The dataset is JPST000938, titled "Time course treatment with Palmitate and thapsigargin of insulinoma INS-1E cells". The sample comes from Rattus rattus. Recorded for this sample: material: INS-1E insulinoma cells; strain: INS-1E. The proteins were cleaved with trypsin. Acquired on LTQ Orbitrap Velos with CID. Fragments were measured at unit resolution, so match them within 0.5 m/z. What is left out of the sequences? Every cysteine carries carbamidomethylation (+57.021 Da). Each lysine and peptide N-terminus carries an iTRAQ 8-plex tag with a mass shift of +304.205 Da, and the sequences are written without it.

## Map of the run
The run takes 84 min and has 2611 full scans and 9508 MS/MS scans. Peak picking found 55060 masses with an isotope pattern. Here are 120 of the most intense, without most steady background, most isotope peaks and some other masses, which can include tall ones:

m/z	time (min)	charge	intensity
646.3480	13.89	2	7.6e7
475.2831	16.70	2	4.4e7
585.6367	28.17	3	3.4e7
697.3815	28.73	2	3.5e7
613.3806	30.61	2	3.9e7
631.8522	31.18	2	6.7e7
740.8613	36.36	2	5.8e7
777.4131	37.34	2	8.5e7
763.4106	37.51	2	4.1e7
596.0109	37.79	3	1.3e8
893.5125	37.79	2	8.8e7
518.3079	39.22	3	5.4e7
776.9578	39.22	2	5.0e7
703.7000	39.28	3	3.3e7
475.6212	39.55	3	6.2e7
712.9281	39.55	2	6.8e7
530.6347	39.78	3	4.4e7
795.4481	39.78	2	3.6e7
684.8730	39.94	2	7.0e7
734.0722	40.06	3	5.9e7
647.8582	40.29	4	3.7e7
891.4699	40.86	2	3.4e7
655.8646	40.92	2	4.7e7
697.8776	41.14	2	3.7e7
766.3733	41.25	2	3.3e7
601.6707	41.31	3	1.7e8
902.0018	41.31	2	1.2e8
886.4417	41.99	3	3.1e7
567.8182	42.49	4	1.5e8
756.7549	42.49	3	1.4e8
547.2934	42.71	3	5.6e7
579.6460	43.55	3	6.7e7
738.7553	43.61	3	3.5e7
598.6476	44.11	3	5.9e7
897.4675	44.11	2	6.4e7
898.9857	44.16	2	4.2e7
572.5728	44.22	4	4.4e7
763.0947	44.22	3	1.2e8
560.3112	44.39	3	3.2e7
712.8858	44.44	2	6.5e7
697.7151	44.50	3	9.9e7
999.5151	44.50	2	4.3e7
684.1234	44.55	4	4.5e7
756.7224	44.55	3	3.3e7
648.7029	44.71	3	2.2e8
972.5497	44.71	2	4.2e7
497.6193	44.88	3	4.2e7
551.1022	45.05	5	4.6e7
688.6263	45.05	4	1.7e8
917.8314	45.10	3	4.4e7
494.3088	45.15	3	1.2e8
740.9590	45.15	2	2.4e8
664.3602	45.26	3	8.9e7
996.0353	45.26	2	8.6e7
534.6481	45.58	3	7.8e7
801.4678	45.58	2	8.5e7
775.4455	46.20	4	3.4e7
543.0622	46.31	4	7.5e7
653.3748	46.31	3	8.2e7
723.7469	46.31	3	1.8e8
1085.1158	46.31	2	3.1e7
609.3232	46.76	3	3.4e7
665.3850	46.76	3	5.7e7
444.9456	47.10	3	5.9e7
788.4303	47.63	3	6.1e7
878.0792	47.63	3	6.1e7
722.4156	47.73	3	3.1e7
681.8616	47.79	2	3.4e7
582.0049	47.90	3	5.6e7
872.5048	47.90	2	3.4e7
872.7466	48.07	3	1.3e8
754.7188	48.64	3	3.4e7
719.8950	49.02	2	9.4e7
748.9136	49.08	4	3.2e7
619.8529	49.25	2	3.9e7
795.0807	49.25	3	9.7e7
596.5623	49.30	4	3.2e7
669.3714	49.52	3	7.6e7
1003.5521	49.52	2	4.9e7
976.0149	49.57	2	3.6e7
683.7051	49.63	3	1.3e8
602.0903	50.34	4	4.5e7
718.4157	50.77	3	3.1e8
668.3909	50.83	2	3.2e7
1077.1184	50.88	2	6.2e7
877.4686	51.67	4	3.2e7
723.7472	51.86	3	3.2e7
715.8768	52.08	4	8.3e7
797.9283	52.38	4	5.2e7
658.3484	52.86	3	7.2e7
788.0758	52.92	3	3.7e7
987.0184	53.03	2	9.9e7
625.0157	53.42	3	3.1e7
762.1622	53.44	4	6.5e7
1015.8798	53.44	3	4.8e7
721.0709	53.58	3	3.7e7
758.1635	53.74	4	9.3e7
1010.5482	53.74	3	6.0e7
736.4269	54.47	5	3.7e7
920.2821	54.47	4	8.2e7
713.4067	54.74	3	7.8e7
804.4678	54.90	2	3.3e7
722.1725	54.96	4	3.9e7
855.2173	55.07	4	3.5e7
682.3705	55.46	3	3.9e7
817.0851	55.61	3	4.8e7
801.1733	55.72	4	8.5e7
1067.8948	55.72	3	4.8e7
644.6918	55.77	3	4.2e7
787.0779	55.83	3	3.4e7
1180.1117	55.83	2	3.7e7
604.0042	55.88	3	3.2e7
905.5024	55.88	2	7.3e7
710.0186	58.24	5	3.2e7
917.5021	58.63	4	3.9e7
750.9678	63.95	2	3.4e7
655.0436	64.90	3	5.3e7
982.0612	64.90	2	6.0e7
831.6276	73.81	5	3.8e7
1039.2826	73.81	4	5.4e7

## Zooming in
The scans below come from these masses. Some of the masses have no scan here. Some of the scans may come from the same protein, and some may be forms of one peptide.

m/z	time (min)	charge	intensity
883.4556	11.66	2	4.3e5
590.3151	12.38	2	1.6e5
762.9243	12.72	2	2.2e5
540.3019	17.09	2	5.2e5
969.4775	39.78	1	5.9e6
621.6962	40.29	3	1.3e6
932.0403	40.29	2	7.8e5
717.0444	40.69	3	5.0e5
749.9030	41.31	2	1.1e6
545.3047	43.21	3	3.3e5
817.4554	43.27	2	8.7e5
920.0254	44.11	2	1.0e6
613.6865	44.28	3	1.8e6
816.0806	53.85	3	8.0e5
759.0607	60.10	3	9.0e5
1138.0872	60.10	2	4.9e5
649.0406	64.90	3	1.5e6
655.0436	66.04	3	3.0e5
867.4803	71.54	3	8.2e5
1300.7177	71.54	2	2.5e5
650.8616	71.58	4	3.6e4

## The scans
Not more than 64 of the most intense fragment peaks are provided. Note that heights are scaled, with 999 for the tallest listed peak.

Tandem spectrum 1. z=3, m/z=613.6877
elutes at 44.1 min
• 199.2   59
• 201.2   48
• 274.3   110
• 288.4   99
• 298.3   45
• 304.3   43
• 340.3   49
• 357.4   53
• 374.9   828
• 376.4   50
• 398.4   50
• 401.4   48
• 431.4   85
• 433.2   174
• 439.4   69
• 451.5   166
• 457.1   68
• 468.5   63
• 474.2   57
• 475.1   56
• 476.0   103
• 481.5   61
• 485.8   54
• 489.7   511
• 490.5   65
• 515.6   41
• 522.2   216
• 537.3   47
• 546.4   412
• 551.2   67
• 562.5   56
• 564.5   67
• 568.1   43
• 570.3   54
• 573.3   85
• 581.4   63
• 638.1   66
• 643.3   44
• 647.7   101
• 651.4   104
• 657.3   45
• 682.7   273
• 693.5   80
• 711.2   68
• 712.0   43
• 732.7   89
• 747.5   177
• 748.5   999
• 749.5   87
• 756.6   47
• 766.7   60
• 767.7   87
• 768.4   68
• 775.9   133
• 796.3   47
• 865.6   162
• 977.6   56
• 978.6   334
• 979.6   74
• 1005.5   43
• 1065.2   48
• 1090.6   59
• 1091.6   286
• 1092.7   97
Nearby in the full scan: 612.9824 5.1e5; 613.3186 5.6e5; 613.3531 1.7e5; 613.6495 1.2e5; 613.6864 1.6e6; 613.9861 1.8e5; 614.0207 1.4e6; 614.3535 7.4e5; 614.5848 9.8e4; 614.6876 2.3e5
Ranking:
1. EM[Oxidation]VQGLLPEAK (prob. 99%)
From: Integrator complex subunit 11 (Ints11, Q3MHC2, Rattus norvegicus)
Peak annotations:
• 199.2   59 <?>
• 201.2   48 <?>
• 274.3   110 <?>
• 288.4   99 <?>
• 298.3   45 <?>
• 304.3   43 <?>
• 340.3   49 <?>
• 357.4   53 <?>
• 374.9   828 <y4++>
• 376.4   50 <?>
• 398.4   50 <?>
• 401.4   48 <?>
• 431.4   85 <y5++>
• 433.2   174 <b5++ or y1-H2O+>
• 439.4   69 <?>
• 451.5   166 <y1+>
• 457.1   68 <?>
• 468.5   63 <?>
• 474.2   57 <?>
• 475.1   56 <?>
• 476.0   103 <?>
• 481.5   61 <?>
• 485.8   54 <?>
• 489.7   511 <b6++>
• 490.5   65 <?>
• 515.6   41 <?>
• 522.2   216 <y2+>
• 537.3   47 <?>
• 546.4   412 <b7++>
• 551.2   67 <?>
• 562.5   56 <?>
• 564.5   67 <?>
• 568.1   43 <?>
• 570.3   54 <?>
• 573.3   85 <?>
• 581.4   63 <b2+>
• 638.1   66 <?>
• 643.3   44 <?>
• 647.7   101 <?>
• 651.4   104 <y3+>
• 657.3   45 <?>
• 682.7   273 <?>
• 693.5   80 <?>
• 711.2   68 <?>
• 712.0   43 <?>
• 732.7   89 <?>
• 747.5   177 <?>
• 748.5   999 <y4+>
• 749.5   87 <y4+ 13C>
• 756.6   47 <?>
• 766.7   60 <?>
• 767.7   87 <?>
• 768.4   68 <?>
• 775.9   133 <?>
• 796.3   47 <?>
• 865.6   162 <b5+>
• 977.6   56 <?>
• 978.6   334 <b6+>
• 979.6   74 <b6+ 13C>
• 1005.5   43 <?>
• 1065.2   48 <?>
• 1090.6   59 <?>
• 1091.6   286 <b7+>
• 1092.7   97 <b7+ 13C>

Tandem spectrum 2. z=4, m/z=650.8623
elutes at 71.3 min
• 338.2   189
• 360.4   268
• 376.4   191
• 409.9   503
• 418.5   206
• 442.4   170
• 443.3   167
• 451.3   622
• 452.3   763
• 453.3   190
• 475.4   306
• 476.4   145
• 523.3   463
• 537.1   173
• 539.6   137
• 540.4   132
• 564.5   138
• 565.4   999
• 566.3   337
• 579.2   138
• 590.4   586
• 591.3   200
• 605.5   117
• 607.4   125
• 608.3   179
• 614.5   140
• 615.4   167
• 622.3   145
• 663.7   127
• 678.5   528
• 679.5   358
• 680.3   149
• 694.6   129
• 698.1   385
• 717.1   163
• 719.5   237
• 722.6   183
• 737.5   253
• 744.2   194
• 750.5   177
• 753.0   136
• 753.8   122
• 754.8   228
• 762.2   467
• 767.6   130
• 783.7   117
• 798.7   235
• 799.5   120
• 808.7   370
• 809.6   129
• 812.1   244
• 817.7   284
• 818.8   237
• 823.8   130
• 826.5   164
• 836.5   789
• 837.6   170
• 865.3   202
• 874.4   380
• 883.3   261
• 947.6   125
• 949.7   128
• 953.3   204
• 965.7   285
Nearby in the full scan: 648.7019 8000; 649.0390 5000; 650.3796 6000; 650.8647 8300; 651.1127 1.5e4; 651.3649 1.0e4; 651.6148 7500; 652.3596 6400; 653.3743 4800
Ranking:
1. AFITVLEM[Oxidation]TPVLGTEIINYR (prob. 99%)
From: Isoform 2 of Gephyrin (Gphn, Q03555-3, Rattus norvegicus) (or a close relative)
Peak annotations:
• 338.2   189 <y2+>
• 360.4   268 <?>
• 376.4   191 <b1+>
• 409.9   503 <?>
• 418.5   206 <?>
• 442.4   170 <?>
• 443.3   167 <?>
• 451.3   622 <?>
• 452.3   763 <y3+>
• 453.3   190 <y3+ 13C>
• 475.4   306 <?>
• 476.4   145 <?>
• 523.3   463 <b2+>
• 537.1   173 <?>
• 539.6   137 <?>
• 540.4   132 <?>
• 564.5   138 <?>
• 565.4   999 <y4+>
• 566.3   337 <y4+ 13C>
• 579.2   138 <?>
• 590.4   586 <?>
• 591.3   200 <?>
• 605.5   117 <?>
• 607.4   125 <?>
• 608.3   179 <?>
• 614.5   140 <?>
• 615.4   167 <?>
• 622.3   145 <?>
• 663.7   127 <?>
• 678.5   528 <y5+>
• 679.5   358 <?>
• 680.3   149 <?>
• 694.6   129 <?>
• 698.1   385 <?>
• 717.1   163 <?>
• 719.5   237 <?>
• 722.6   183 <?>
• 737.5   253 <b4+>
• 744.2   194 <?>
• 750.5   177 <?>
• 753.0   136 <b11-H2O++ or y13-H2O++>
• 753.8   122 <?>
• 754.8   228 <?>
• 762.2   467 <y13++ or b11++>
• 767.6   130 <?>
• 783.7   117 <?>
• 798.7   235 <?>
• 799.5   120 <?>
• 808.7   370 <?>
• 809.6   129 <?>
• 812.1   244 <?>
• 817.7   284 <?>
• 818.8   237 <?>
• 823.8   130 <?>
• 826.5   164 <y14++>
• 836.5   789 <b5+>
• 837.6   170 <b5+ 13C>
• 865.3   202 <?>
• 874.4   380 <?>
• 883.3   261 <y15++>
• 947.6   125 <y8-H2O+>
• 949.7   128 <b6+>
• 953.3   204 <?>
• 965.7   285 <y8+>

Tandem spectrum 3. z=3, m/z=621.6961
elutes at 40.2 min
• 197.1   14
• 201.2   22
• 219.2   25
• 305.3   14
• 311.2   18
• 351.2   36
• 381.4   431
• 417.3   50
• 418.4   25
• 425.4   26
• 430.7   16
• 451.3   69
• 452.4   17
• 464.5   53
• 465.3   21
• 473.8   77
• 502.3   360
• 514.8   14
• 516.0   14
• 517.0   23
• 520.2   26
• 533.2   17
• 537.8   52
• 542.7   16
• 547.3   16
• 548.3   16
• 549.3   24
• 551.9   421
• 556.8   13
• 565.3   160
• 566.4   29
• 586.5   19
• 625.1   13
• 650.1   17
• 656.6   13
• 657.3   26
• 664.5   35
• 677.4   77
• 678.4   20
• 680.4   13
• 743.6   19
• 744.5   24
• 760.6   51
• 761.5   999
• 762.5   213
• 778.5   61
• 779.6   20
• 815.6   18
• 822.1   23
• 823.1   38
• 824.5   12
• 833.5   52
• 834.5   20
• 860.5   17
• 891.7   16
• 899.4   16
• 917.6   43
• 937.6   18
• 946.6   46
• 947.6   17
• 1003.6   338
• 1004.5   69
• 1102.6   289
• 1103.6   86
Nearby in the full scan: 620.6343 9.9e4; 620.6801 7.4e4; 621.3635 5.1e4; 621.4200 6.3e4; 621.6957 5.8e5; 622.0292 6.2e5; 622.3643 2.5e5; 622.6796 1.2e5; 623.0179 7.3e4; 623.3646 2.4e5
Ranking:
1. AEEQALGVPVNK (prob. 99%)
From: Suppression of tumorigenicity 18 protein (St18, Q9QX27, Rattus norvegicus)
Peak annotations:
• 197.1   14 <?>
• 201.2   22 <?>
• 219.2   25 <?>
• 305.3   14 <?>
• 311.2   18 <?>
• 351.2   36 <?>
• 381.4   431 <y4++>
• 417.3   50 <?>
• 418.4   25 <?>
• 425.4   26 <?>
• 430.7   16 <?>
• 451.3   69 <y1+>
• 452.4   17 <y1+ 13C>
• 464.5   53 <?>
• 465.3   21 <?>
• 473.8   77 <b6++>
• 502.3   360 <b7++>
• 514.8   14 <?>
• 516.0   14 <?>
• 517.0   23 <?>
• 520.2   26 <?>
• 533.2   17 <?>
• 537.8   52 <?>
• 542.7   16 <?>
• 547.3   16 <?>
• 548.3   16 <?>
• 549.3   24 <?>
• 551.9   421 <?>
• 556.8   13 <?>
• 565.3   160 <y2+>
• 566.4   29 <y2+ 13C>
• 586.5   19 <?>
• 625.1   13 <?>
• 650.1   17 <?>
• 656.6   13 <?>
• 657.3   26 <?>
• 664.5   35 <y3+>
• 677.4   77 <?>
• 678.4   20 <?>
• 680.4   13 <?>
• 743.6   19 <?>
• 744.5   24 <?>
• 760.6   51 <?>
• 761.5   999 <y4+>
• 762.5   213 <?>
• 778.5   61 <?>
• 779.6   20 <?>
• 815.6   18 <?>
• 822.1   23 <?>
• 823.1   38 <?>
• 824.5   12 <?>
• 833.5   52 <b5+>
• 834.5   20 <b5+ 13C>
• 860.5   17 <?>
• 891.7   16 <?>
• 899.4   16 <?>
• 917.6   43 <y6+>
• 937.6   18 <?>
• 946.6   46 <b6+>
• 947.6   17 <b6+ 13C>
• 1003.6   338 <b7+>
• 1004.5   69 <b7+ 13C>
• 1102.6   289 <b8+>
• 1103.6   86 <b8+ 13C>

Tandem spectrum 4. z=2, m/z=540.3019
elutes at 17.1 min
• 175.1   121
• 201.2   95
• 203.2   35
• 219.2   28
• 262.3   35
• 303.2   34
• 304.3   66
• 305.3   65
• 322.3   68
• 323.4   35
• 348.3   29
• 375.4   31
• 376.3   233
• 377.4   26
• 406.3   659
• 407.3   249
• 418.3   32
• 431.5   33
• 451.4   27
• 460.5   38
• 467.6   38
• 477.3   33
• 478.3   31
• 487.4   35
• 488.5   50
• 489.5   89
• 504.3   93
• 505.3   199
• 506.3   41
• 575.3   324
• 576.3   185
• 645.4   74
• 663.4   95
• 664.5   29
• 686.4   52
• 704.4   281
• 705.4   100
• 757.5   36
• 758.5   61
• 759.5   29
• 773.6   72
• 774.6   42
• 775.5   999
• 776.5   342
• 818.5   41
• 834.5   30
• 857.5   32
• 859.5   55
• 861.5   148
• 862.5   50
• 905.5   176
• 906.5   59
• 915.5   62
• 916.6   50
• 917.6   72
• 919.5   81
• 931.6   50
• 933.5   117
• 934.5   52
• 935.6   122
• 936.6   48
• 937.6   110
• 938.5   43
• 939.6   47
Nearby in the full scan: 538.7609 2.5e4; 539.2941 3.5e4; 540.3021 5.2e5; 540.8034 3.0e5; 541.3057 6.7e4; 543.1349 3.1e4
Ranking: unidentified

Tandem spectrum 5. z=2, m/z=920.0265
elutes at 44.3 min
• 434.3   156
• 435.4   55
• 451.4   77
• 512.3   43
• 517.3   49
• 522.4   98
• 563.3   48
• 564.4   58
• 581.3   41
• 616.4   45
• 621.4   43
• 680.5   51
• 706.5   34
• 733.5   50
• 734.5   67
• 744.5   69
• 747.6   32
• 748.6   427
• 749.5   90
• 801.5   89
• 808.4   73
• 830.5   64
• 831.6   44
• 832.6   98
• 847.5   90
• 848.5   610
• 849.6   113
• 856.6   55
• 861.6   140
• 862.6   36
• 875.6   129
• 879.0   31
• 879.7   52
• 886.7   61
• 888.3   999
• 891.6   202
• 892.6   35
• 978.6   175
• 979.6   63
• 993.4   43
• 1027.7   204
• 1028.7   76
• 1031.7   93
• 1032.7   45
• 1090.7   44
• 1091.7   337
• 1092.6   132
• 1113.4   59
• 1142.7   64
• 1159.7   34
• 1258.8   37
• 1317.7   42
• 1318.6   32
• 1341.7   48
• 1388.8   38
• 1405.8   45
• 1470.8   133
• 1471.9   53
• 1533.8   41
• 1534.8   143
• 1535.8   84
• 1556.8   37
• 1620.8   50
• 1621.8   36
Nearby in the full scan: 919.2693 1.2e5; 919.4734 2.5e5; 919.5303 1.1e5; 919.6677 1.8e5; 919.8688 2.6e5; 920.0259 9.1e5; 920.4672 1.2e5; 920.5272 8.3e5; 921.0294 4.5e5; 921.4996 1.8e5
Same neutral mass as scan 1, in a different charge state and at about the same time. Shared peaks include that scan's b2+, b6+, b7+, y1+, y2+ and y4+.
Ranking:
1. EM[Oxidation]VQGLLPEAK (prob. 99%)
From: Integrator complex subunit 11 (Ints11, Q3MHC2, Rattus norvegicus)
Peak annotations:
• 434.3   156 <b1+>
• 435.4   55 <b1+ 13C>
• 451.4   77 <y1+>
• 512.3   43 <?>
• 517.3   49 <?>
• 522.4   98 <y2+>
• 563.3   48 <b2-H2O+>
• 564.4   58 <b2-NH3+>
• 581.3   41 <b2+>
• 616.4   45 <?>
• 621.4   43 <?>
• 680.5   51 <b3+>
• 706.5   34 <?>
• 733.5   50 <?>
• 734.5   67 <?>
• 744.5   69 <?>
• 747.6   32 <?>
• 748.6   427 <y4+>
• 749.5   90 <y4+ 13C>
• 801.5   89 <?>
• 808.4   73 <b4+>
• 830.5   64 <?>
• 831.6   44 <?>
• 832.6   98 <?>
• 847.5   90 <b5-H2O+>
• 848.5   610 <b5-NH3+>
• 849.6   113 <b5-NH3+ 13C>
• 856.6   55 <?>
• 861.6   140 <y5+>
• 862.6   36 <y5+ 13C>
• 875.6   129 <?>
• 879.0   31 <?>
• 879.7   52 <?>
• 886.7   61 <?>
• 888.3   999 <?>
• 891.6   202 <?>
• 892.6   35 <?>
• 978.6   175 <b6+>
• 979.6   63 <b6+ 13C>
• 993.4   43 <?>
• 1027.7   204 <?>
• 1028.7   76 <?>
• 1031.7   93 <y7+>
• 1032.7   45 <y7+ 13C>
• 1090.7   44 <?>
• 1091.7   337 <b7+>
• 1092.6   132 <b7+ 13C>
• 1113.4   59 <?>
• 1142.7   64 <y8-NH3+>
• 1159.7   34 <y8+>
• 1258.8   37 <y9+>
• 1317.7   42 <b9+>
• 1318.6   32 <b9+ 13C>
• 1341.7   48 <?>
• 1388.8   38 <?>
• 1405.8   45 <y10+>
• 1470.8   133 <?>
• 1471.9   53 <?>
• 1533.8   41 <?>
• 1534.8   143 <?>
• 1535.8   84 <?>
• 1556.8   37 <?>
• 1620.8   50 <?>
• 1621.8   36 <?>

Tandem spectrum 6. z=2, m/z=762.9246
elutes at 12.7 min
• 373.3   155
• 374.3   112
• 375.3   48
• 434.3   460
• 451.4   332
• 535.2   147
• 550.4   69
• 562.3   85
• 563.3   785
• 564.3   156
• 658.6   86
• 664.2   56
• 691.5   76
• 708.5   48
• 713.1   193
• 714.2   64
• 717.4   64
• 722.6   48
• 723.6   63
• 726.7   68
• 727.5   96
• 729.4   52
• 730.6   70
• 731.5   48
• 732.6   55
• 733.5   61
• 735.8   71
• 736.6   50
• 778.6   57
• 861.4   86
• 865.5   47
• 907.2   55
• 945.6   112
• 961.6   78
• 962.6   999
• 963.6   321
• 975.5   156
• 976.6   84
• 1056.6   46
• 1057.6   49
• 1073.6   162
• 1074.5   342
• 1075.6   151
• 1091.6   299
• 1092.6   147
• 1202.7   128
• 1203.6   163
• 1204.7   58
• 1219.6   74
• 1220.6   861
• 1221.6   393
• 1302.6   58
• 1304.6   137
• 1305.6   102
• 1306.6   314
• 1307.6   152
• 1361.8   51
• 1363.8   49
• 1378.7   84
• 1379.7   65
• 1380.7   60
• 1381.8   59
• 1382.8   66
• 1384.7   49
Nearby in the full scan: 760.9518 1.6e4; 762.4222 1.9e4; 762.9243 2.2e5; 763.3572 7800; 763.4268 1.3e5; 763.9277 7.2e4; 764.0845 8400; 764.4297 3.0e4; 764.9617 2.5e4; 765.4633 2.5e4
Ranking:
1. EEPSNNVK (prob. 99%)
From: Importin subunit beta-1 (Kpnb1, P52296, Rattus norvegicus)
Peak annotations:
• 373.3   155 <?>
• 374.3   112 <?>
• 375.3   48 <?>
• 434.3   460 <b1+>
• 451.4   332 <y1+>
• 535.2   147 <?>
• 550.4   69 <y2+>
• 562.3   85 <?>
• 563.3   785 <b2+>
• 564.3   156 <b2+ 13C>
• 658.6   86 <?>
• 664.2   56 <?>
• 691.5   76 <?>
• 708.5   48 <?>
• 713.1   193 <?>
• 714.2   64 <?>
• 717.4   64 <?>
• 722.6   48 <?>
• 723.6   63 <?>
• 726.7   68 <?>
• 727.5   96 <?>
• 729.4   52 <b4-H2O+>
• 730.6   70 <?>
• 731.5   48 <?>
• 732.6   55 <?>
• 733.5   61 <?>
• 735.8   71 <?>
• 736.6   50 <?>
• 778.6   57 <y4+>
• 861.4   86 <b5+>
• 865.5   47 <y5+>
• 907.2   55 <?>
• 945.6   112 <y6-NH3+>
• 961.6   78 <?>
• 962.6   999 <y6+>
• 963.6   321 <y6+ 13C>
• 975.5   156 <b6+>
• 976.6   84 <b6+ 13C>
• 1056.6   46 <b7-H2O+>
• 1057.6   49 <b7-NH3+>
• 1073.6   162 <y7-H2O+>
• 1074.5   342 <b7+>
• 1075.6   151 <b7+ 13C>
• 1091.6   299 <y7+>
• 1092.6   147 <y7+ 13C>
• 1202.7   128 <?>
• 1203.6   163 <?>
• 1204.7   58 <?>
• 1219.6   74 <?>
• 1220.6   861 <?>
• 1221.6   393 <?>
• 1302.6   58 <?>
• 1304.6   137 <?>
• 1305.6   102 <?>
• 1306.6   314 <?>
• 1307.6   152 <?>
• 1361.8   51 <?>
• 1363.8   49 <?>
• 1378.7   84 <?>
• 1379.7   65 <?>
• 1380.7   60 <?>
• 1381.8   59 <?>
• 1382.8   66 <?>
• 1384.7   49 <?>

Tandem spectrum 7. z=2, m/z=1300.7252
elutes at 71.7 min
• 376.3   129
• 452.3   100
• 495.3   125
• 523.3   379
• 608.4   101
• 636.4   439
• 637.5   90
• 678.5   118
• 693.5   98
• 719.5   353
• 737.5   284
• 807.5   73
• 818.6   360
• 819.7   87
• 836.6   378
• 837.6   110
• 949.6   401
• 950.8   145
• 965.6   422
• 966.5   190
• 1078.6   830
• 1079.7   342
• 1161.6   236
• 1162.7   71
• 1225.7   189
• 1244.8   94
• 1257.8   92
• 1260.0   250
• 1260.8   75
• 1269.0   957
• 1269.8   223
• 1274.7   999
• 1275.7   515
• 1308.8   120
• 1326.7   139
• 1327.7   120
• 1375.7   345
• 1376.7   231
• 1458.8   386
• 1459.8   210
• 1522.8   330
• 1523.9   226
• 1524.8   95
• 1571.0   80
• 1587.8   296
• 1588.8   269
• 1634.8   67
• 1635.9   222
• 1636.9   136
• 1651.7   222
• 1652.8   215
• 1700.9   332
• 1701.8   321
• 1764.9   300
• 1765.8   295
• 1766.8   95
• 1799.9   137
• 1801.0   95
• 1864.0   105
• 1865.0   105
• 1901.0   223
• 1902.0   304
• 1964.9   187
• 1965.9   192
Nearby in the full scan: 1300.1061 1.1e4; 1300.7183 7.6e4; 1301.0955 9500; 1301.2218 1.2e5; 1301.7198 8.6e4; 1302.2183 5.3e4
Same neutral mass as scan 2, at another charge and at about the same time. Recurring here: scan 2's b1+, b2+, b4+, b5+, b6+, y3+, y5+ and y8+.
Ranking:
1. AFITVLEM[Oxidation]TPVLGTEIINYR (prob. 90%)
From: Isoform 2 of Gephyrin (Gphn, Q03555-3, Rattus norvegicus) (or a close relative)
Peak annotations:
• 376.3   129 <b1+>
• 452.3   100 <y3+>
• 495.3   125 <a2+>
• 523.3   379 <b2+>
• 608.4   101 <a3+>
• 636.4   439 <b3+>
• 637.5   90 <b3+ 13C>
• 678.5   118 <y5+>
• 693.5   98 <?>
• 719.5   353 <b4-H2O+>
• 737.5   284 <b4+>
• 807.5   73 <y6+>
• 818.6   360 <b5-H2O+>
• 819.7   87 <b5-H2O+ 13C>
• 836.6   378 <b5+>
• 837.6   110 <b5+ 13C>
• 949.6   401 <b6+>
• 950.8   145 <b6+ 13C>
• 965.6   422 <y8+>
• 966.5   190 <y8+ 13C>
• 1078.6   830 <y9+ or b7+>
• 1079.7   342 <?>
• 1161.6   236 <?>
• 1162.7   71 <?>
• 1225.7   189 <b8+>
• 1244.8   94 <?>
• 1257.8   92 <?>
• 1260.0   250 <?>
• 1260.8   75 <?>
• 1269.0   957 <?>
• 1269.8   223 <?>
• 1274.7   999 <y11+>
• 1275.7   515 <y11+ 13C>
• 1308.8   120 <b9-H2O+>
• 1326.7   139 <b9+>
• 1327.7   120 <b9+ 13C>
• 1375.7   345 <y12+>
• 1376.7   231 <y12+ 13C>
• 1458.8   386 <?>
• 1459.8   210 <?>
• 1522.8   330 <y13+>
• 1523.9   226 <y13+ 13C>
• 1524.8   95 <?>
• 1571.0   80 <?>
• 1587.8   296 <?>
• 1588.8   269 <?>
• 1634.8   67 <y14-NH3+>
• 1635.9   222 <b12+>
• 1636.9   136 <b12+ 13C>
• 1651.7   222 <y14+>
• 1652.8   215 <y14+ 13C>
• 1700.9   332 <?>
• 1701.8   321 <?>
• 1764.9   300 <y15+>
• 1765.8   295 <y15+ 13C>
• 1766.8   95 <?>
• 1799.9   137 <?>
• 1801.0   95 <?>
• 1864.0   105 <y16+>
• 1865.0   105 <y16+ 13C>
• 1901.0   223 <?>
• 1902.0   304 <?>
• 1964.9   187 <y17+>
• 1965.9   192 <y17+ 13C>

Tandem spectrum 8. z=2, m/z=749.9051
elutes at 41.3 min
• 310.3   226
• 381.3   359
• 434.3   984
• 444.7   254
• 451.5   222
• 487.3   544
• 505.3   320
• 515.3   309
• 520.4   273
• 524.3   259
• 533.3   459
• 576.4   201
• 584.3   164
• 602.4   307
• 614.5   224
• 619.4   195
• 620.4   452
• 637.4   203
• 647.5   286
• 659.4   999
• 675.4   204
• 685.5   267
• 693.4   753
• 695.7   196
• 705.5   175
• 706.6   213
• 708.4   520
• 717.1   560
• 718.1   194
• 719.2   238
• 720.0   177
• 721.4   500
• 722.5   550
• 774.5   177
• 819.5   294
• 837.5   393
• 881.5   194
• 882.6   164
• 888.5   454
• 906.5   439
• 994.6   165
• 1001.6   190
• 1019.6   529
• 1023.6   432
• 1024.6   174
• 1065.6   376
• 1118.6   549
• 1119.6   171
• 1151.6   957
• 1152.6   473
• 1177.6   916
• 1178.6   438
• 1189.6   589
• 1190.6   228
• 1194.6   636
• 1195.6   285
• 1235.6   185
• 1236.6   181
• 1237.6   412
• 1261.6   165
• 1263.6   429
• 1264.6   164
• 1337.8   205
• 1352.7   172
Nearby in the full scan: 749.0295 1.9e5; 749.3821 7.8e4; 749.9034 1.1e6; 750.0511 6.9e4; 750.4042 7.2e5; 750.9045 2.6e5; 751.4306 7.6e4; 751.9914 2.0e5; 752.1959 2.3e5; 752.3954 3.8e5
Ranking: unassigned

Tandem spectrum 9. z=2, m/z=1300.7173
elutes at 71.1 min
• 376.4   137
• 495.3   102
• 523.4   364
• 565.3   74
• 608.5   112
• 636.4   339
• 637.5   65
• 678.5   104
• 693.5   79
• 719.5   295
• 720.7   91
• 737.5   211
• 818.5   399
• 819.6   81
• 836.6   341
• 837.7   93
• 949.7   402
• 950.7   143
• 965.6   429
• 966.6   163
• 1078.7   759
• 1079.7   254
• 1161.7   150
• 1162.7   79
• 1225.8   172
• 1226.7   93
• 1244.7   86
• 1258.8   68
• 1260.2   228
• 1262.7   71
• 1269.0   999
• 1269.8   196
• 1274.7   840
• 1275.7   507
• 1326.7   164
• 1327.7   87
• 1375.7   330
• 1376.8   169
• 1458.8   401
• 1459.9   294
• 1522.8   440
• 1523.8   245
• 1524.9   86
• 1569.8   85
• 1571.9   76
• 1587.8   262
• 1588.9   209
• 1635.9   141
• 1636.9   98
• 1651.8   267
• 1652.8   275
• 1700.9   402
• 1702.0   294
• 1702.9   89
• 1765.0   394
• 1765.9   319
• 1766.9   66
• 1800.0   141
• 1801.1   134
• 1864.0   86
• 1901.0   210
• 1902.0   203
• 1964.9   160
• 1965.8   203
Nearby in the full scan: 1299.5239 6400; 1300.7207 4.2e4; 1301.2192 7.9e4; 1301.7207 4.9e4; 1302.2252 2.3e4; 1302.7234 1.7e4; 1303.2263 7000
The same neutral mass as scan 2, in a different charge state and at about the same time. Recurring here: that scan's b1+, b2+, b4+, b5+, b6+, y4+, y5+ and y8+.
Ranking:
1. AFITVLEM[Oxidation]TPVLGTEIINYR (prob. 99%)
From: Isoform 2 of Gephyrin (Gphn, Q03555-3, Rattus norvegicus) (or a close relative)
Peak annotations:
• 376.4   137 <b1+>
• 495.3   102 <a2+>
• 523.4   364 <b2+>
• 565.3   74 <y4+>
• 608.5   112 <a3+>
• 636.4   339 <b3+>
• 637.5   65 <b3+ 13C>
• 678.5   104 <y5+>
• 693.5   79 <?>
• 719.5   295 <b4-H2O+>
• 720.7   91 <b4-H2O+ 13C>
• 737.5   211 <b4+>
• 818.5   399 <b5-H2O+>
• 819.6   81 <b5-H2O+ 13C>
• 836.6   341 <b5+>
• 837.7   93 <b5+ 13C>
• 949.7   402 <b6+>
• 950.7   143 <b6+ 13C>
• 965.6   429 <y8+>
• 966.6   163 <y8+ 13C>
• 1078.7   759 <y9+ or b7+>
• 1079.7   254 <?>
• 1161.7   150 <?>
• 1162.7   79 <?>
• 1225.8   172 <b8+>
• 1226.7   93 <b8+ 13C>
• 1244.7   86 <?>
• 1258.8   68 <?>
• 1260.2   228 <?>
• 1262.7   71 <?>
• 1269.0   999 <?>
• 1269.8   196 <?>
• 1274.7   840 <y11+>
• 1275.7   507 <y11+ 13C>
• 1326.7   164 <b9+>
• 1327.7   87 <b9+ 13C>
• 1375.7   330 <y12+>
• 1376.8   169 <y12+ 13C>
• 1458.8   401 <?>
• 1459.9   294 <?>
• 1522.8   440 <y13+>
• 1523.8   245 <y13+ 13C>
• 1524.9   86 <?>
• 1569.8   85 <?>
• 1571.9   76 <?>
• 1587.8   262 <?>
• 1588.9   209 <?>
• 1635.9   141 <b12+>
• 1636.9   98 <b12+ 13C>
• 1651.8   267 <y14+>
• 1652.8   275 <y14+ 13C>
• 1700.9   402 <?>
• 1702.0   294 <?>
• 1702.9   89 <?>
• 1765.0   394 <y15+>
• 1765.9   319 <y15+ 13C>
• 1766.9   66 <?>
• 1800.0   141 <?>
• 1801.1   134 <?>
• 1864.0   86 <y16+>
• 1901.0   210 <?>
• 1902.0   203 <?>
• 1964.9   160 <?>
• 1965.8   203 <?>

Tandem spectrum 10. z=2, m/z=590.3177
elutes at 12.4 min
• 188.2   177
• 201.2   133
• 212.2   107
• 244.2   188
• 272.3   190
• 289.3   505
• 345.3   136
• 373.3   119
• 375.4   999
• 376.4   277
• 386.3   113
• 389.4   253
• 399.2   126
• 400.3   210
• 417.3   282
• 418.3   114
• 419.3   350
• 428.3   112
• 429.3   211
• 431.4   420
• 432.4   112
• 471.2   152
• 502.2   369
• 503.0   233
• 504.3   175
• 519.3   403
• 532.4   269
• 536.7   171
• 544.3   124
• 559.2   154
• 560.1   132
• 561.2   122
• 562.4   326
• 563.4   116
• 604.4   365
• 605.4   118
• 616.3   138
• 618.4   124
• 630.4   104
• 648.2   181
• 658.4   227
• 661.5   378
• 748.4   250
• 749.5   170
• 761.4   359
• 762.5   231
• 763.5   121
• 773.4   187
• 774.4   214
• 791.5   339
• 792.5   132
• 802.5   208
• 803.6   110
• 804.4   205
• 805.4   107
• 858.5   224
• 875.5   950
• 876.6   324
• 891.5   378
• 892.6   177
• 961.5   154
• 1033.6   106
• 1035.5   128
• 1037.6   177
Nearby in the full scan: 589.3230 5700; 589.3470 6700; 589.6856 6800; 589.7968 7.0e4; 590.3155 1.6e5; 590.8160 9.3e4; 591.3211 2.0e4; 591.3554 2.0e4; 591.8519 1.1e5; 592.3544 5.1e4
Ranking:
1. NLETENR (prob. 80%)
From: Keratin, type I cytoskeletal 18 (Krt18, Q5BJY9, Rattus norvegicus) (or a close relative), if the peptide is right
Peak annotations:
• 188.2   177 <?>
• 201.2   133 <?>
• 212.2   107 <?>
• 244.2   188 <?>
• 272.3   190 <?>
• 289.3   505 <y2+>
• 345.3   136 <?>
• 373.3   119 <?>
• 375.4   999 <?>
• 376.4   277 <?>
• 386.3   113 <?>
• 389.4   253 <?>
• 399.2   126 <?>
• 400.3   210 <y3-H2O+>
• 417.3   282 <?>
• 418.3   114 <?>
• 419.3   350 <b1+>
• 428.3   112 <?>
• 429.3   211 <?>
• 431.4   420 <?>
• 432.4   112 <?>
• 471.2   152 <?>
• 502.2   369 <?>
• 503.0   233 <?>
• 504.3   175 <a2+>
• 519.3   403 <y4+>
• 532.4   269 <b2+>
• 536.7   171 <?>
• 544.3   124 <?>
• 559.2   154 <?>
• 560.1   132 <?>
• 561.2   122 <?>
• 562.4   326 <?>
• 563.4   116 <?>
• 604.4   365 <?>
• 605.4   118 <?>
• 616.3   138 <?>
• 618.4   124 <?>
• 630.4   104 <y5-H2O+>
• 648.2   181 <y5+>
• 658.4   227 <?>
• 661.5   378 <b3+>
• 748.4   250 <?>
• 749.5   170 <?>
• 761.4   359 <y6+>
• 762.5   231 <?>
• 763.5   121 <?>
• 773.4   187 <?>
• 774.4   214 <?>
• 791.5   339 <?>
• 792.5   132 <?>
• 802.5   208 <?>
• 803.6   110 <?>
• 804.4   205 <?>
• 805.4   107 <?>
• 858.5   224 <?>
• 875.5   950 <?>
• 876.6   324 <?>
• 891.5   378 <b5+>
• 892.6   177 <b5+ 13C>
• 961.5   154 <?>
• 1033.6   106 <?>
• 1035.5   128 <?>
• 1037.6   177 <?>

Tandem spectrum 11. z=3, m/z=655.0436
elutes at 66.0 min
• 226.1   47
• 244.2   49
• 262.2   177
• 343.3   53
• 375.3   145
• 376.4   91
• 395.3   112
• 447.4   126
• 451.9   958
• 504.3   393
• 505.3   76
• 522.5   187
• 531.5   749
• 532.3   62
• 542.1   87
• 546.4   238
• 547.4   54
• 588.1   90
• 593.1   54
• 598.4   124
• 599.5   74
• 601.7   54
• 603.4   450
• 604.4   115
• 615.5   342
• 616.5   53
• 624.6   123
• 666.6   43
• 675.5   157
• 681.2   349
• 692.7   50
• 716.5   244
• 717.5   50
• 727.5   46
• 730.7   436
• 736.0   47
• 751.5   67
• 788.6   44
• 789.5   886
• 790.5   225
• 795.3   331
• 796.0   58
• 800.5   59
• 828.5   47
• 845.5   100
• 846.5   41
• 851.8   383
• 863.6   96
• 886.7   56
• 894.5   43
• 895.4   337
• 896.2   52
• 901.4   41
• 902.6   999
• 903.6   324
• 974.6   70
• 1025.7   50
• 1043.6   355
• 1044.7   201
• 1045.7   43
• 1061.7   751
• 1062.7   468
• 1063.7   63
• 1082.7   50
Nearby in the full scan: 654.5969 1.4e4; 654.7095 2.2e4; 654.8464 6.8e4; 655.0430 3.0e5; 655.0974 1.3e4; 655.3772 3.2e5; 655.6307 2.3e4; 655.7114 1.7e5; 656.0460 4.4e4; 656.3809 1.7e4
Ranking:
1. AAVENLPTFLVELSR (prob. 99%)
From: Importin subunit beta-1 (Kpnb1, P52296, Rattus norvegicus)
Peak annotations:
• 226.1   47 <?>
• 244.2   49 <y2-H2O+>
• 262.2   177 <y2+>
• 343.3   53 <?>
• 375.3   145 <y3+>
• 376.4   91 <?>
• 395.3   112 <b5++>
• 447.4   126 <b2+>
• 451.9   958 <?>
• 504.3   393 <y4+>
• 505.3   76 <y4+ 13C>
• 522.5   187 <y9-H2O++>
• 531.5   749 <y9++>
• 532.3   62 <?>
• 542.1   87 <b8-H2O++>
• 546.4   238 <b3+>
• 547.4   54 <b3+ 13C>
• 588.1   90 <y10++>
• 593.1   54 <?>
• 598.4   124 <?>
• 599.5   74 <?>
• 601.7   54 <?>
• 603.4   450 <y5+>
• 604.4   115 <y5+ 13C>
• 615.5   342 <b9-H2O++>
• 616.5   53 <?>
• 624.6   123 <b9++>
• 666.6   43 <?>
• 675.5   157 <b4+>
• 681.2   349 <b10++>
• 692.7   50 <?>
• 716.5   244 <y6+>
• 717.5   50 <y6+ 13C>
• 727.5   46 <?>
• 730.7   436 <b11++>
• 736.0   47 <?>
• 751.5   67 <?>
• 788.6   44 <?>
• 789.5   886 <b5+>
• 790.5   225 <b5+ 13C>
• 795.3   331 <b12++>
• 796.0   58 <?>
• 800.5   59 <?>
• 828.5   47 <?>
• 845.5   100 <?>
• 846.5   41 <?>
• 851.8   383 <b13++>
• 863.6   96 <y7+>
• 886.7   56 <?>
• 894.5   43 <?>
• 895.4   337 <b14++>
• 896.2   52 <?>
• 901.4   41 <?>
• 902.6   999 <b6+>
• 903.6   324 <b6+ 13C>
• 974.6   70 <?>
• 1025.7   50 <?>
• 1043.6   355 <?>
• 1044.7   201 <?>
• 1045.7   43 <?>
• 1061.7   751 <y9+>
• 1062.7   468 <y9+ 13C>
• 1063.7   63 <?>
• 1082.7   50 <b8-H2O+>

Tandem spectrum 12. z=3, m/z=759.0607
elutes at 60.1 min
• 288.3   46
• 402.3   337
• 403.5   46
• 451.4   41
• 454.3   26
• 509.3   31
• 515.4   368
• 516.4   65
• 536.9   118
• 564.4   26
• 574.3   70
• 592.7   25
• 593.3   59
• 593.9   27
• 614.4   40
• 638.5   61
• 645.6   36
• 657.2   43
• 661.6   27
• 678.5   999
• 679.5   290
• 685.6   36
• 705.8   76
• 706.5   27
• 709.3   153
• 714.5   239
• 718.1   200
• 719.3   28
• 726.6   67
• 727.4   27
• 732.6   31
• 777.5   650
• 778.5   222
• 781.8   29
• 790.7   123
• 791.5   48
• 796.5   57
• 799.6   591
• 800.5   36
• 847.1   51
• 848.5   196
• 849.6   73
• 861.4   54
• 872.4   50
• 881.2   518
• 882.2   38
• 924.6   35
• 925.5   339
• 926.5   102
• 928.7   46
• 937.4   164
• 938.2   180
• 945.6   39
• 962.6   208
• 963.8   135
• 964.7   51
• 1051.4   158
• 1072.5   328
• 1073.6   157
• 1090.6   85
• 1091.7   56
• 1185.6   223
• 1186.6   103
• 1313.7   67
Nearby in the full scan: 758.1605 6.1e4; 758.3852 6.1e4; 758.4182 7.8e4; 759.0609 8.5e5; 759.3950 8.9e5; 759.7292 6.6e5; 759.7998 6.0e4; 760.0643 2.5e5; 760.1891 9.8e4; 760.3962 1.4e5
Ranking:
1. GM[Oxidation]EASEFLQNAVYINLR (prob. 99%)
From: Trafficking protein particle complex subunit 9 (Trappc9, E9PU02, Rattus norvegicus)
Peak annotations:
• 288.3   46 <y2+>
• 402.3   337 <y3+>
• 403.5   46 <y3+ 13C>
• 451.4   41 <?>
• 454.3   26 <?>
• 509.3   31 <b2+>
• 515.4   368 <y4+>
• 516.4   65 <y4+ 13C>
• 536.9   118 <b7++ or y9-H2O++>
• 564.4   26 <?>
• 574.3   70 <?>
• 592.7   25 <?>
• 593.3   59 <?>
• 593.9   27 <?>
• 614.4   40 <?>
• 638.5   61 <b3+>
• 645.6   36 <?>
• 657.2   43 <?>
• 661.6   27 <?>
• 678.5   999 <y5+>
• 679.5   290 <y5+ 13C>
• 685.6   36 <?>
• 705.8   76 <?>
• 706.5   27 <?>
• 709.3   153 <b4+>
• 714.5   239 <b10++>
• 718.1   200 <?>
• 719.3   28 <?>
• 726.6   67 <?>
• 727.4   27 <?>
• 732.6   31 <?>
• 777.5   650 <y6+>
• 778.5   222 <y6+ 13C>
• 781.8   29 <?>
• 790.7   123 <?>
• 791.5   48 <?>
• 796.5   57 <b5+>
• 799.6   591 <b12++>
• 800.5   36 <?>
• 847.1   51 <?>
• 848.5   196 <y7+>
• 849.6   73 <y7+ 13C>
• 861.4   54 <?>
• 872.4   50 <?>
• 881.2   518 <b13++>
• 882.2   38 <?>
• 924.6   35 <?>
• 925.5   339 <b6+>
• 926.5   102 <b6+ 13C>
• 928.7   46 <?>
• 937.4   164 <b14++>
• 938.2   180 <?>
• 945.6   39 <y8-NH3+>
• 962.6   208 <y8+>
• 963.8   135 <y8+ 13C>
• 964.7   51 <?>
• 1051.4   158 <b16++>
• 1072.5   328 <b7+>
• 1073.6   157 <b7+ 13C>
• 1090.6   85 <y9+>
• 1091.7   56 <y9+ 13C>
• 1185.6   223 <b8+>
• 1186.6   103 <b8+ 13C>
• 1313.7   67 <b9+>

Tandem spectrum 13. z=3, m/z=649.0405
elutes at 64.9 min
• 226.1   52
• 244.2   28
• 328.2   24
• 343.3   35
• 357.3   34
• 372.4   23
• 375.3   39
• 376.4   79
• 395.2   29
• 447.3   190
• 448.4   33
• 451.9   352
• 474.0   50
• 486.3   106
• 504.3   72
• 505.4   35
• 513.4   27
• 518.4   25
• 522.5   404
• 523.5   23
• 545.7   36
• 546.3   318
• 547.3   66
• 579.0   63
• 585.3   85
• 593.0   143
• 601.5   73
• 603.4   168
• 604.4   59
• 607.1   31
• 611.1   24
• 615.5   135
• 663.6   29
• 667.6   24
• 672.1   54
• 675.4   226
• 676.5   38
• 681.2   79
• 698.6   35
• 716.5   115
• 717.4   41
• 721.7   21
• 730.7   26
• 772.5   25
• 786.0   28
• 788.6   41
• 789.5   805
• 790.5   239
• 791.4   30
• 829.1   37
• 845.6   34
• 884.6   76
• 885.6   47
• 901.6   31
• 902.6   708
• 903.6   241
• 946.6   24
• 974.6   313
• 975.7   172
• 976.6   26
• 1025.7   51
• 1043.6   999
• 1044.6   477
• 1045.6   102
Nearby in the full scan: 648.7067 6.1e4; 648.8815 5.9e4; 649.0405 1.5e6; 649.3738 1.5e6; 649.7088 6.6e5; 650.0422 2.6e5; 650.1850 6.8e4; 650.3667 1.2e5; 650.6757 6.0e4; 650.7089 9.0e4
Ranking: no peptide assigned

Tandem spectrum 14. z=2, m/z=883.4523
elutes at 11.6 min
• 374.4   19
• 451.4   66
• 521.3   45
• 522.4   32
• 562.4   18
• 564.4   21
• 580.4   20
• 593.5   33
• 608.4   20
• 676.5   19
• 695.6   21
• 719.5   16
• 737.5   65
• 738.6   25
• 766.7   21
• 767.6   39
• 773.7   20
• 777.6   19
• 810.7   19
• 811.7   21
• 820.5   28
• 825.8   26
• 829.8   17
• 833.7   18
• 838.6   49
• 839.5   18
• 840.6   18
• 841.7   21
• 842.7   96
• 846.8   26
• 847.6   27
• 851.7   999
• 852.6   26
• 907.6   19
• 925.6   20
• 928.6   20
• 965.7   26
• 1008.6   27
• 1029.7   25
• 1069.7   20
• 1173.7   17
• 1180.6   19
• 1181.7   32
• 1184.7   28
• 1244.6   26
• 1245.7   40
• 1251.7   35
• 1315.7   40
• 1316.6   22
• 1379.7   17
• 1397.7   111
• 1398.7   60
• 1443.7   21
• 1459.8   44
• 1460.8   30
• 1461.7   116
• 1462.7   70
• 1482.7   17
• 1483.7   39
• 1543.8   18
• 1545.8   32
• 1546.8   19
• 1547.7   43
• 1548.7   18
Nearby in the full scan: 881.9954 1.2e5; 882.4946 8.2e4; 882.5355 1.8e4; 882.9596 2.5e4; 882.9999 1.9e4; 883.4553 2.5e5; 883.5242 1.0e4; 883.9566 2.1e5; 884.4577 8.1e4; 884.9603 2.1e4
Ranking:
1. SESETSTM[Oxidation]AAK (prob. 99%)
From: Uncharacterized protein RGD1308601_predicted (Ark2n, A6KMV4, Rattus norvegicus)
Peak annotations:
• 374.4   19 <?>
• 451.4   66 <y1+>
• 521.3   45 <b2+>
• 522.4   32 <y2+>
• 562.4   18 <?>
• 564.4   21 <?>
• 580.4   20 <a3+>
• 593.5   33 <y3+>
• 608.4   20 <b3+>
• 676.5   19 <?>
• 695.6   21 <?>
• 719.5   16 <?>
• 737.5   65 <b4+>
• 738.6   25 <b4+ 13C>
• 766.7   21 <?>
• 767.6   39 <?>
• 773.7   20 <?>
• 777.6   19 <?>
• 810.7   19 <?>
• 811.7   21 <?>
• 820.5   28 <b5-H2O+>
• 825.8   26 <?>
• 829.8   17 <?>
• 833.7   18 <?>
• 838.6   49 <b5+>
• 839.5   18 <b5+ 13C>
• 840.6   18 <?>
• 841.7   21 <?>
• 842.7   96 <?>
• 846.8   26 <?>
• 847.6   27 <?>
• 851.7   999 <?>
• 852.6   26 <?>
• 907.6   19 <?>
• 925.6   20 <?>
• 928.6   20 <y6+>
• 965.7   26 <?>
• 1008.6   27 <b7-H2O+>
• 1029.7   25 <y7+>
• 1069.7   20 <?>
• 1173.7   17 <?>
• 1180.6   19 <?>
• 1181.7   32 <?>
• 1184.7   28 <?>
• 1244.6   26 <b9+>
• 1245.7   40 <y9+>
• 1251.7   35 <?>
• 1315.7   40 <b10+>
• 1316.6   22 <b10+ 13C>
• 1379.7   17 <?>
• 1397.7   111 <?>
• 1398.7   60 <?>
• 1443.7   21 <?>
• 1459.8   44 <?>
• 1460.8   30 <?>
• 1461.7   116 <?>
• 1462.7   70 <?>
• 1482.7   17 <?>
• 1483.7   39 <?>
• 1543.8   18 <?>
• 1545.8   32 <?>
• 1546.8   19 <?>
• 1547.7   43 <?>
• 1548.7   18 <?>

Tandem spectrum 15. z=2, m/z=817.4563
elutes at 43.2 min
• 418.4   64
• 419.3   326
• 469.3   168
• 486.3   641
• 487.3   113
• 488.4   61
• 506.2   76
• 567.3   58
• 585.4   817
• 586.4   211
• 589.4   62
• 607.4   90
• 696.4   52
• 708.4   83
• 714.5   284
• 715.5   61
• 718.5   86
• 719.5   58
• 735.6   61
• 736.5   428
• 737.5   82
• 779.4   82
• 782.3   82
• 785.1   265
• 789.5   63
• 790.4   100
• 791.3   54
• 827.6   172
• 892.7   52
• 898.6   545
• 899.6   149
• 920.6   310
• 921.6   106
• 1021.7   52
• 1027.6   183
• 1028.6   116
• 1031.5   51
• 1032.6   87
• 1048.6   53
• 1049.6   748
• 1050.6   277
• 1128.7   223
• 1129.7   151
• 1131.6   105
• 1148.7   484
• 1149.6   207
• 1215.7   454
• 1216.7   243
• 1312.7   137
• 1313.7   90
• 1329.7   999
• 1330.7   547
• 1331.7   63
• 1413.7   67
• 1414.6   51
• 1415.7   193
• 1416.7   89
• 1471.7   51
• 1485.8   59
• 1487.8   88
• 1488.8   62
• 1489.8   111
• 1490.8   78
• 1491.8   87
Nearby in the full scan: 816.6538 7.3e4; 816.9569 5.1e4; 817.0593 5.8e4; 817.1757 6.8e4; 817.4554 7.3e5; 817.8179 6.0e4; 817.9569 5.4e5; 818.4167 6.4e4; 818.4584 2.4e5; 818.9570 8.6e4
Ranking:
1. NSTEALEVPLTR (prob. 99%)
From: RING-type E3 ubiquitin transferase (Rlim, F7EY25, Rattus norvegicus)
Peak annotations:
• 418.4   64 <?>
• 419.3   326 <b1+>
• 469.3   168 <y4-NH3+>
• 486.3   641 <y4+>
• 487.3   113 <y4+ 13C>
• 488.4   61 <?>
• 506.2   76 <b2+>
• 567.3   58 <y5-H2O+>
• 585.4   817 <y5+>
• 586.4   211 <y5+ 13C>
• 589.4   62 <b3-H2O+>
• 607.4   90 <b3+>
• 696.4   52 <y6-H2O+>
• 708.4   83 <a4+>
• 714.5   284 <y6+>
• 715.5   61 <y6+ 13C>
• 718.5   86 <b4-H2O+>
• 719.5   58 <?>
• 735.6   61 <?>
• 736.5   428 <b4+>
• 737.5   82 <b4+ 13C>
• 779.4   82 <a5+>
• 782.3   82 <?>
• 785.1   265 <?>
• 789.5   63 <b5-H2O+>
• 790.4   100 <b5-NH3+>
• 791.3   54 <b5-NH3+ 13C>
• 827.6   172 <y7+>
• 892.7   52 <?>
• 898.6   545 <y8+>
• 899.6   149 <y8+ 13C>
• 920.6   310 <b6+>
• 921.6   106 <b6+ 13C>
• 1021.7   52 <?>
• 1027.6   183 <y9+>
• 1028.6   116 <y9+ 13C>
• 1031.5   51 <b7-H2O+>
• 1032.6   87 <b7-NH3+>
• 1048.6   53 <?>
• 1049.6   748 <b7+>
• 1050.6   277 <b7+ 13C>
• 1128.7   223 <y10+>
• 1129.7   151 <y10+ 13C>
• 1131.6   105 <b8-NH3+>
• 1148.7   484 <b8+>
• 1149.6   207 <b8+ 13C>
• 1215.7   454 <y11+>
• 1216.7   243 <y11+ 13C>
• 1312.7   137 <?>
• 1313.7   90 <?>
• 1329.7   999 <?>
• 1330.7   547 <?>
• 1331.7   63 <?>
• 1413.7   67 <?>
• 1414.6   51 <?>
• 1415.7   193 <?>
• 1416.7   89 <?>
• 1471.7   51 <?>
• 1485.8   59 <?>
• 1487.8   88 <?>
• 1488.8   62 <?>
• 1489.8   111 <?>
• 1490.8   78 <?>
• 1491.8   87 <?>

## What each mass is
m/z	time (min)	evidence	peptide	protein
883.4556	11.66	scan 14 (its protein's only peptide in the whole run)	SESETSTM[Oxidation]AAK	Ark2n (rests on one peptide)
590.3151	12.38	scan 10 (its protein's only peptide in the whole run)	NLETENR (uncertain)	Krt18 (or a close relative), if the peptide is right (rests on one peptide)
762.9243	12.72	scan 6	EEPSNNVK	Kpnb1
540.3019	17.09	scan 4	not assigned	-
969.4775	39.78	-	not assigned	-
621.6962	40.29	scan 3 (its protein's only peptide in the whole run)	AEEQALGVPVNK	St18 (rests on one peptide)
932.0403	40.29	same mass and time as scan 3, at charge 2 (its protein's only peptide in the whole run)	AEEQALGVPVNK	St18 (rests on one peptide)
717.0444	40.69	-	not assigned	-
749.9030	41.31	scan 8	not assigned	-
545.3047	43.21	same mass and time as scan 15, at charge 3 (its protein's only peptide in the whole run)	NSTEALEVPLTR	Rlim (rests on one peptide)
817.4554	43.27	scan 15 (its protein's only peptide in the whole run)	NSTEALEVPLTR	Rlim (rests on one peptide)
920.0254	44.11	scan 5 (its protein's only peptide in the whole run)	EM[Oxidation]VQGLLPEAK	Ints11 (rests on one peptide)
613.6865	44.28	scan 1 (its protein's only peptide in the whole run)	EM[Oxidation]VQGLLPEAK	Ints11 (rests on one peptide)
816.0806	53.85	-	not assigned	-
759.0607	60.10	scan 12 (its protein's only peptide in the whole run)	GM[Oxidation]EASEFLQNAVYINLR	Trappc9 (rests on one peptide)
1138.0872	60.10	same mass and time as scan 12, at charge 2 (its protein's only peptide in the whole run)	GM[Oxidation]EASEFLQNAVYINLR	Trappc9 (rests on one peptide)
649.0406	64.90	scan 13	not assigned	-
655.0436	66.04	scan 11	AAVENLPTFLVELSR	Kpnb1
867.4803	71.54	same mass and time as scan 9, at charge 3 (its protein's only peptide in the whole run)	AFITVLEM[Oxidation]TPVLGTEIINYR	Gphn (or a close relative) (rests on one peptide)
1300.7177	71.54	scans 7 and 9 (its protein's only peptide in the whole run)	AFITVLEM[Oxidation]TPVLGTEIINYR	Gphn (or a close relative) (rests on one peptide)
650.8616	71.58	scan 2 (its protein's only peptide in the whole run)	AFITVLEM[Oxidation]TPVLGTEIINYR	Gphn (or a close relative) (rests on one peptide)

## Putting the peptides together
- Scans 6 and 11: 2 peptides of Importin subunit beta-1 (Kpnb1, P52296, Rattus norvegicus). These scans cover residues 28-42 and 183-190 of its 875 residues.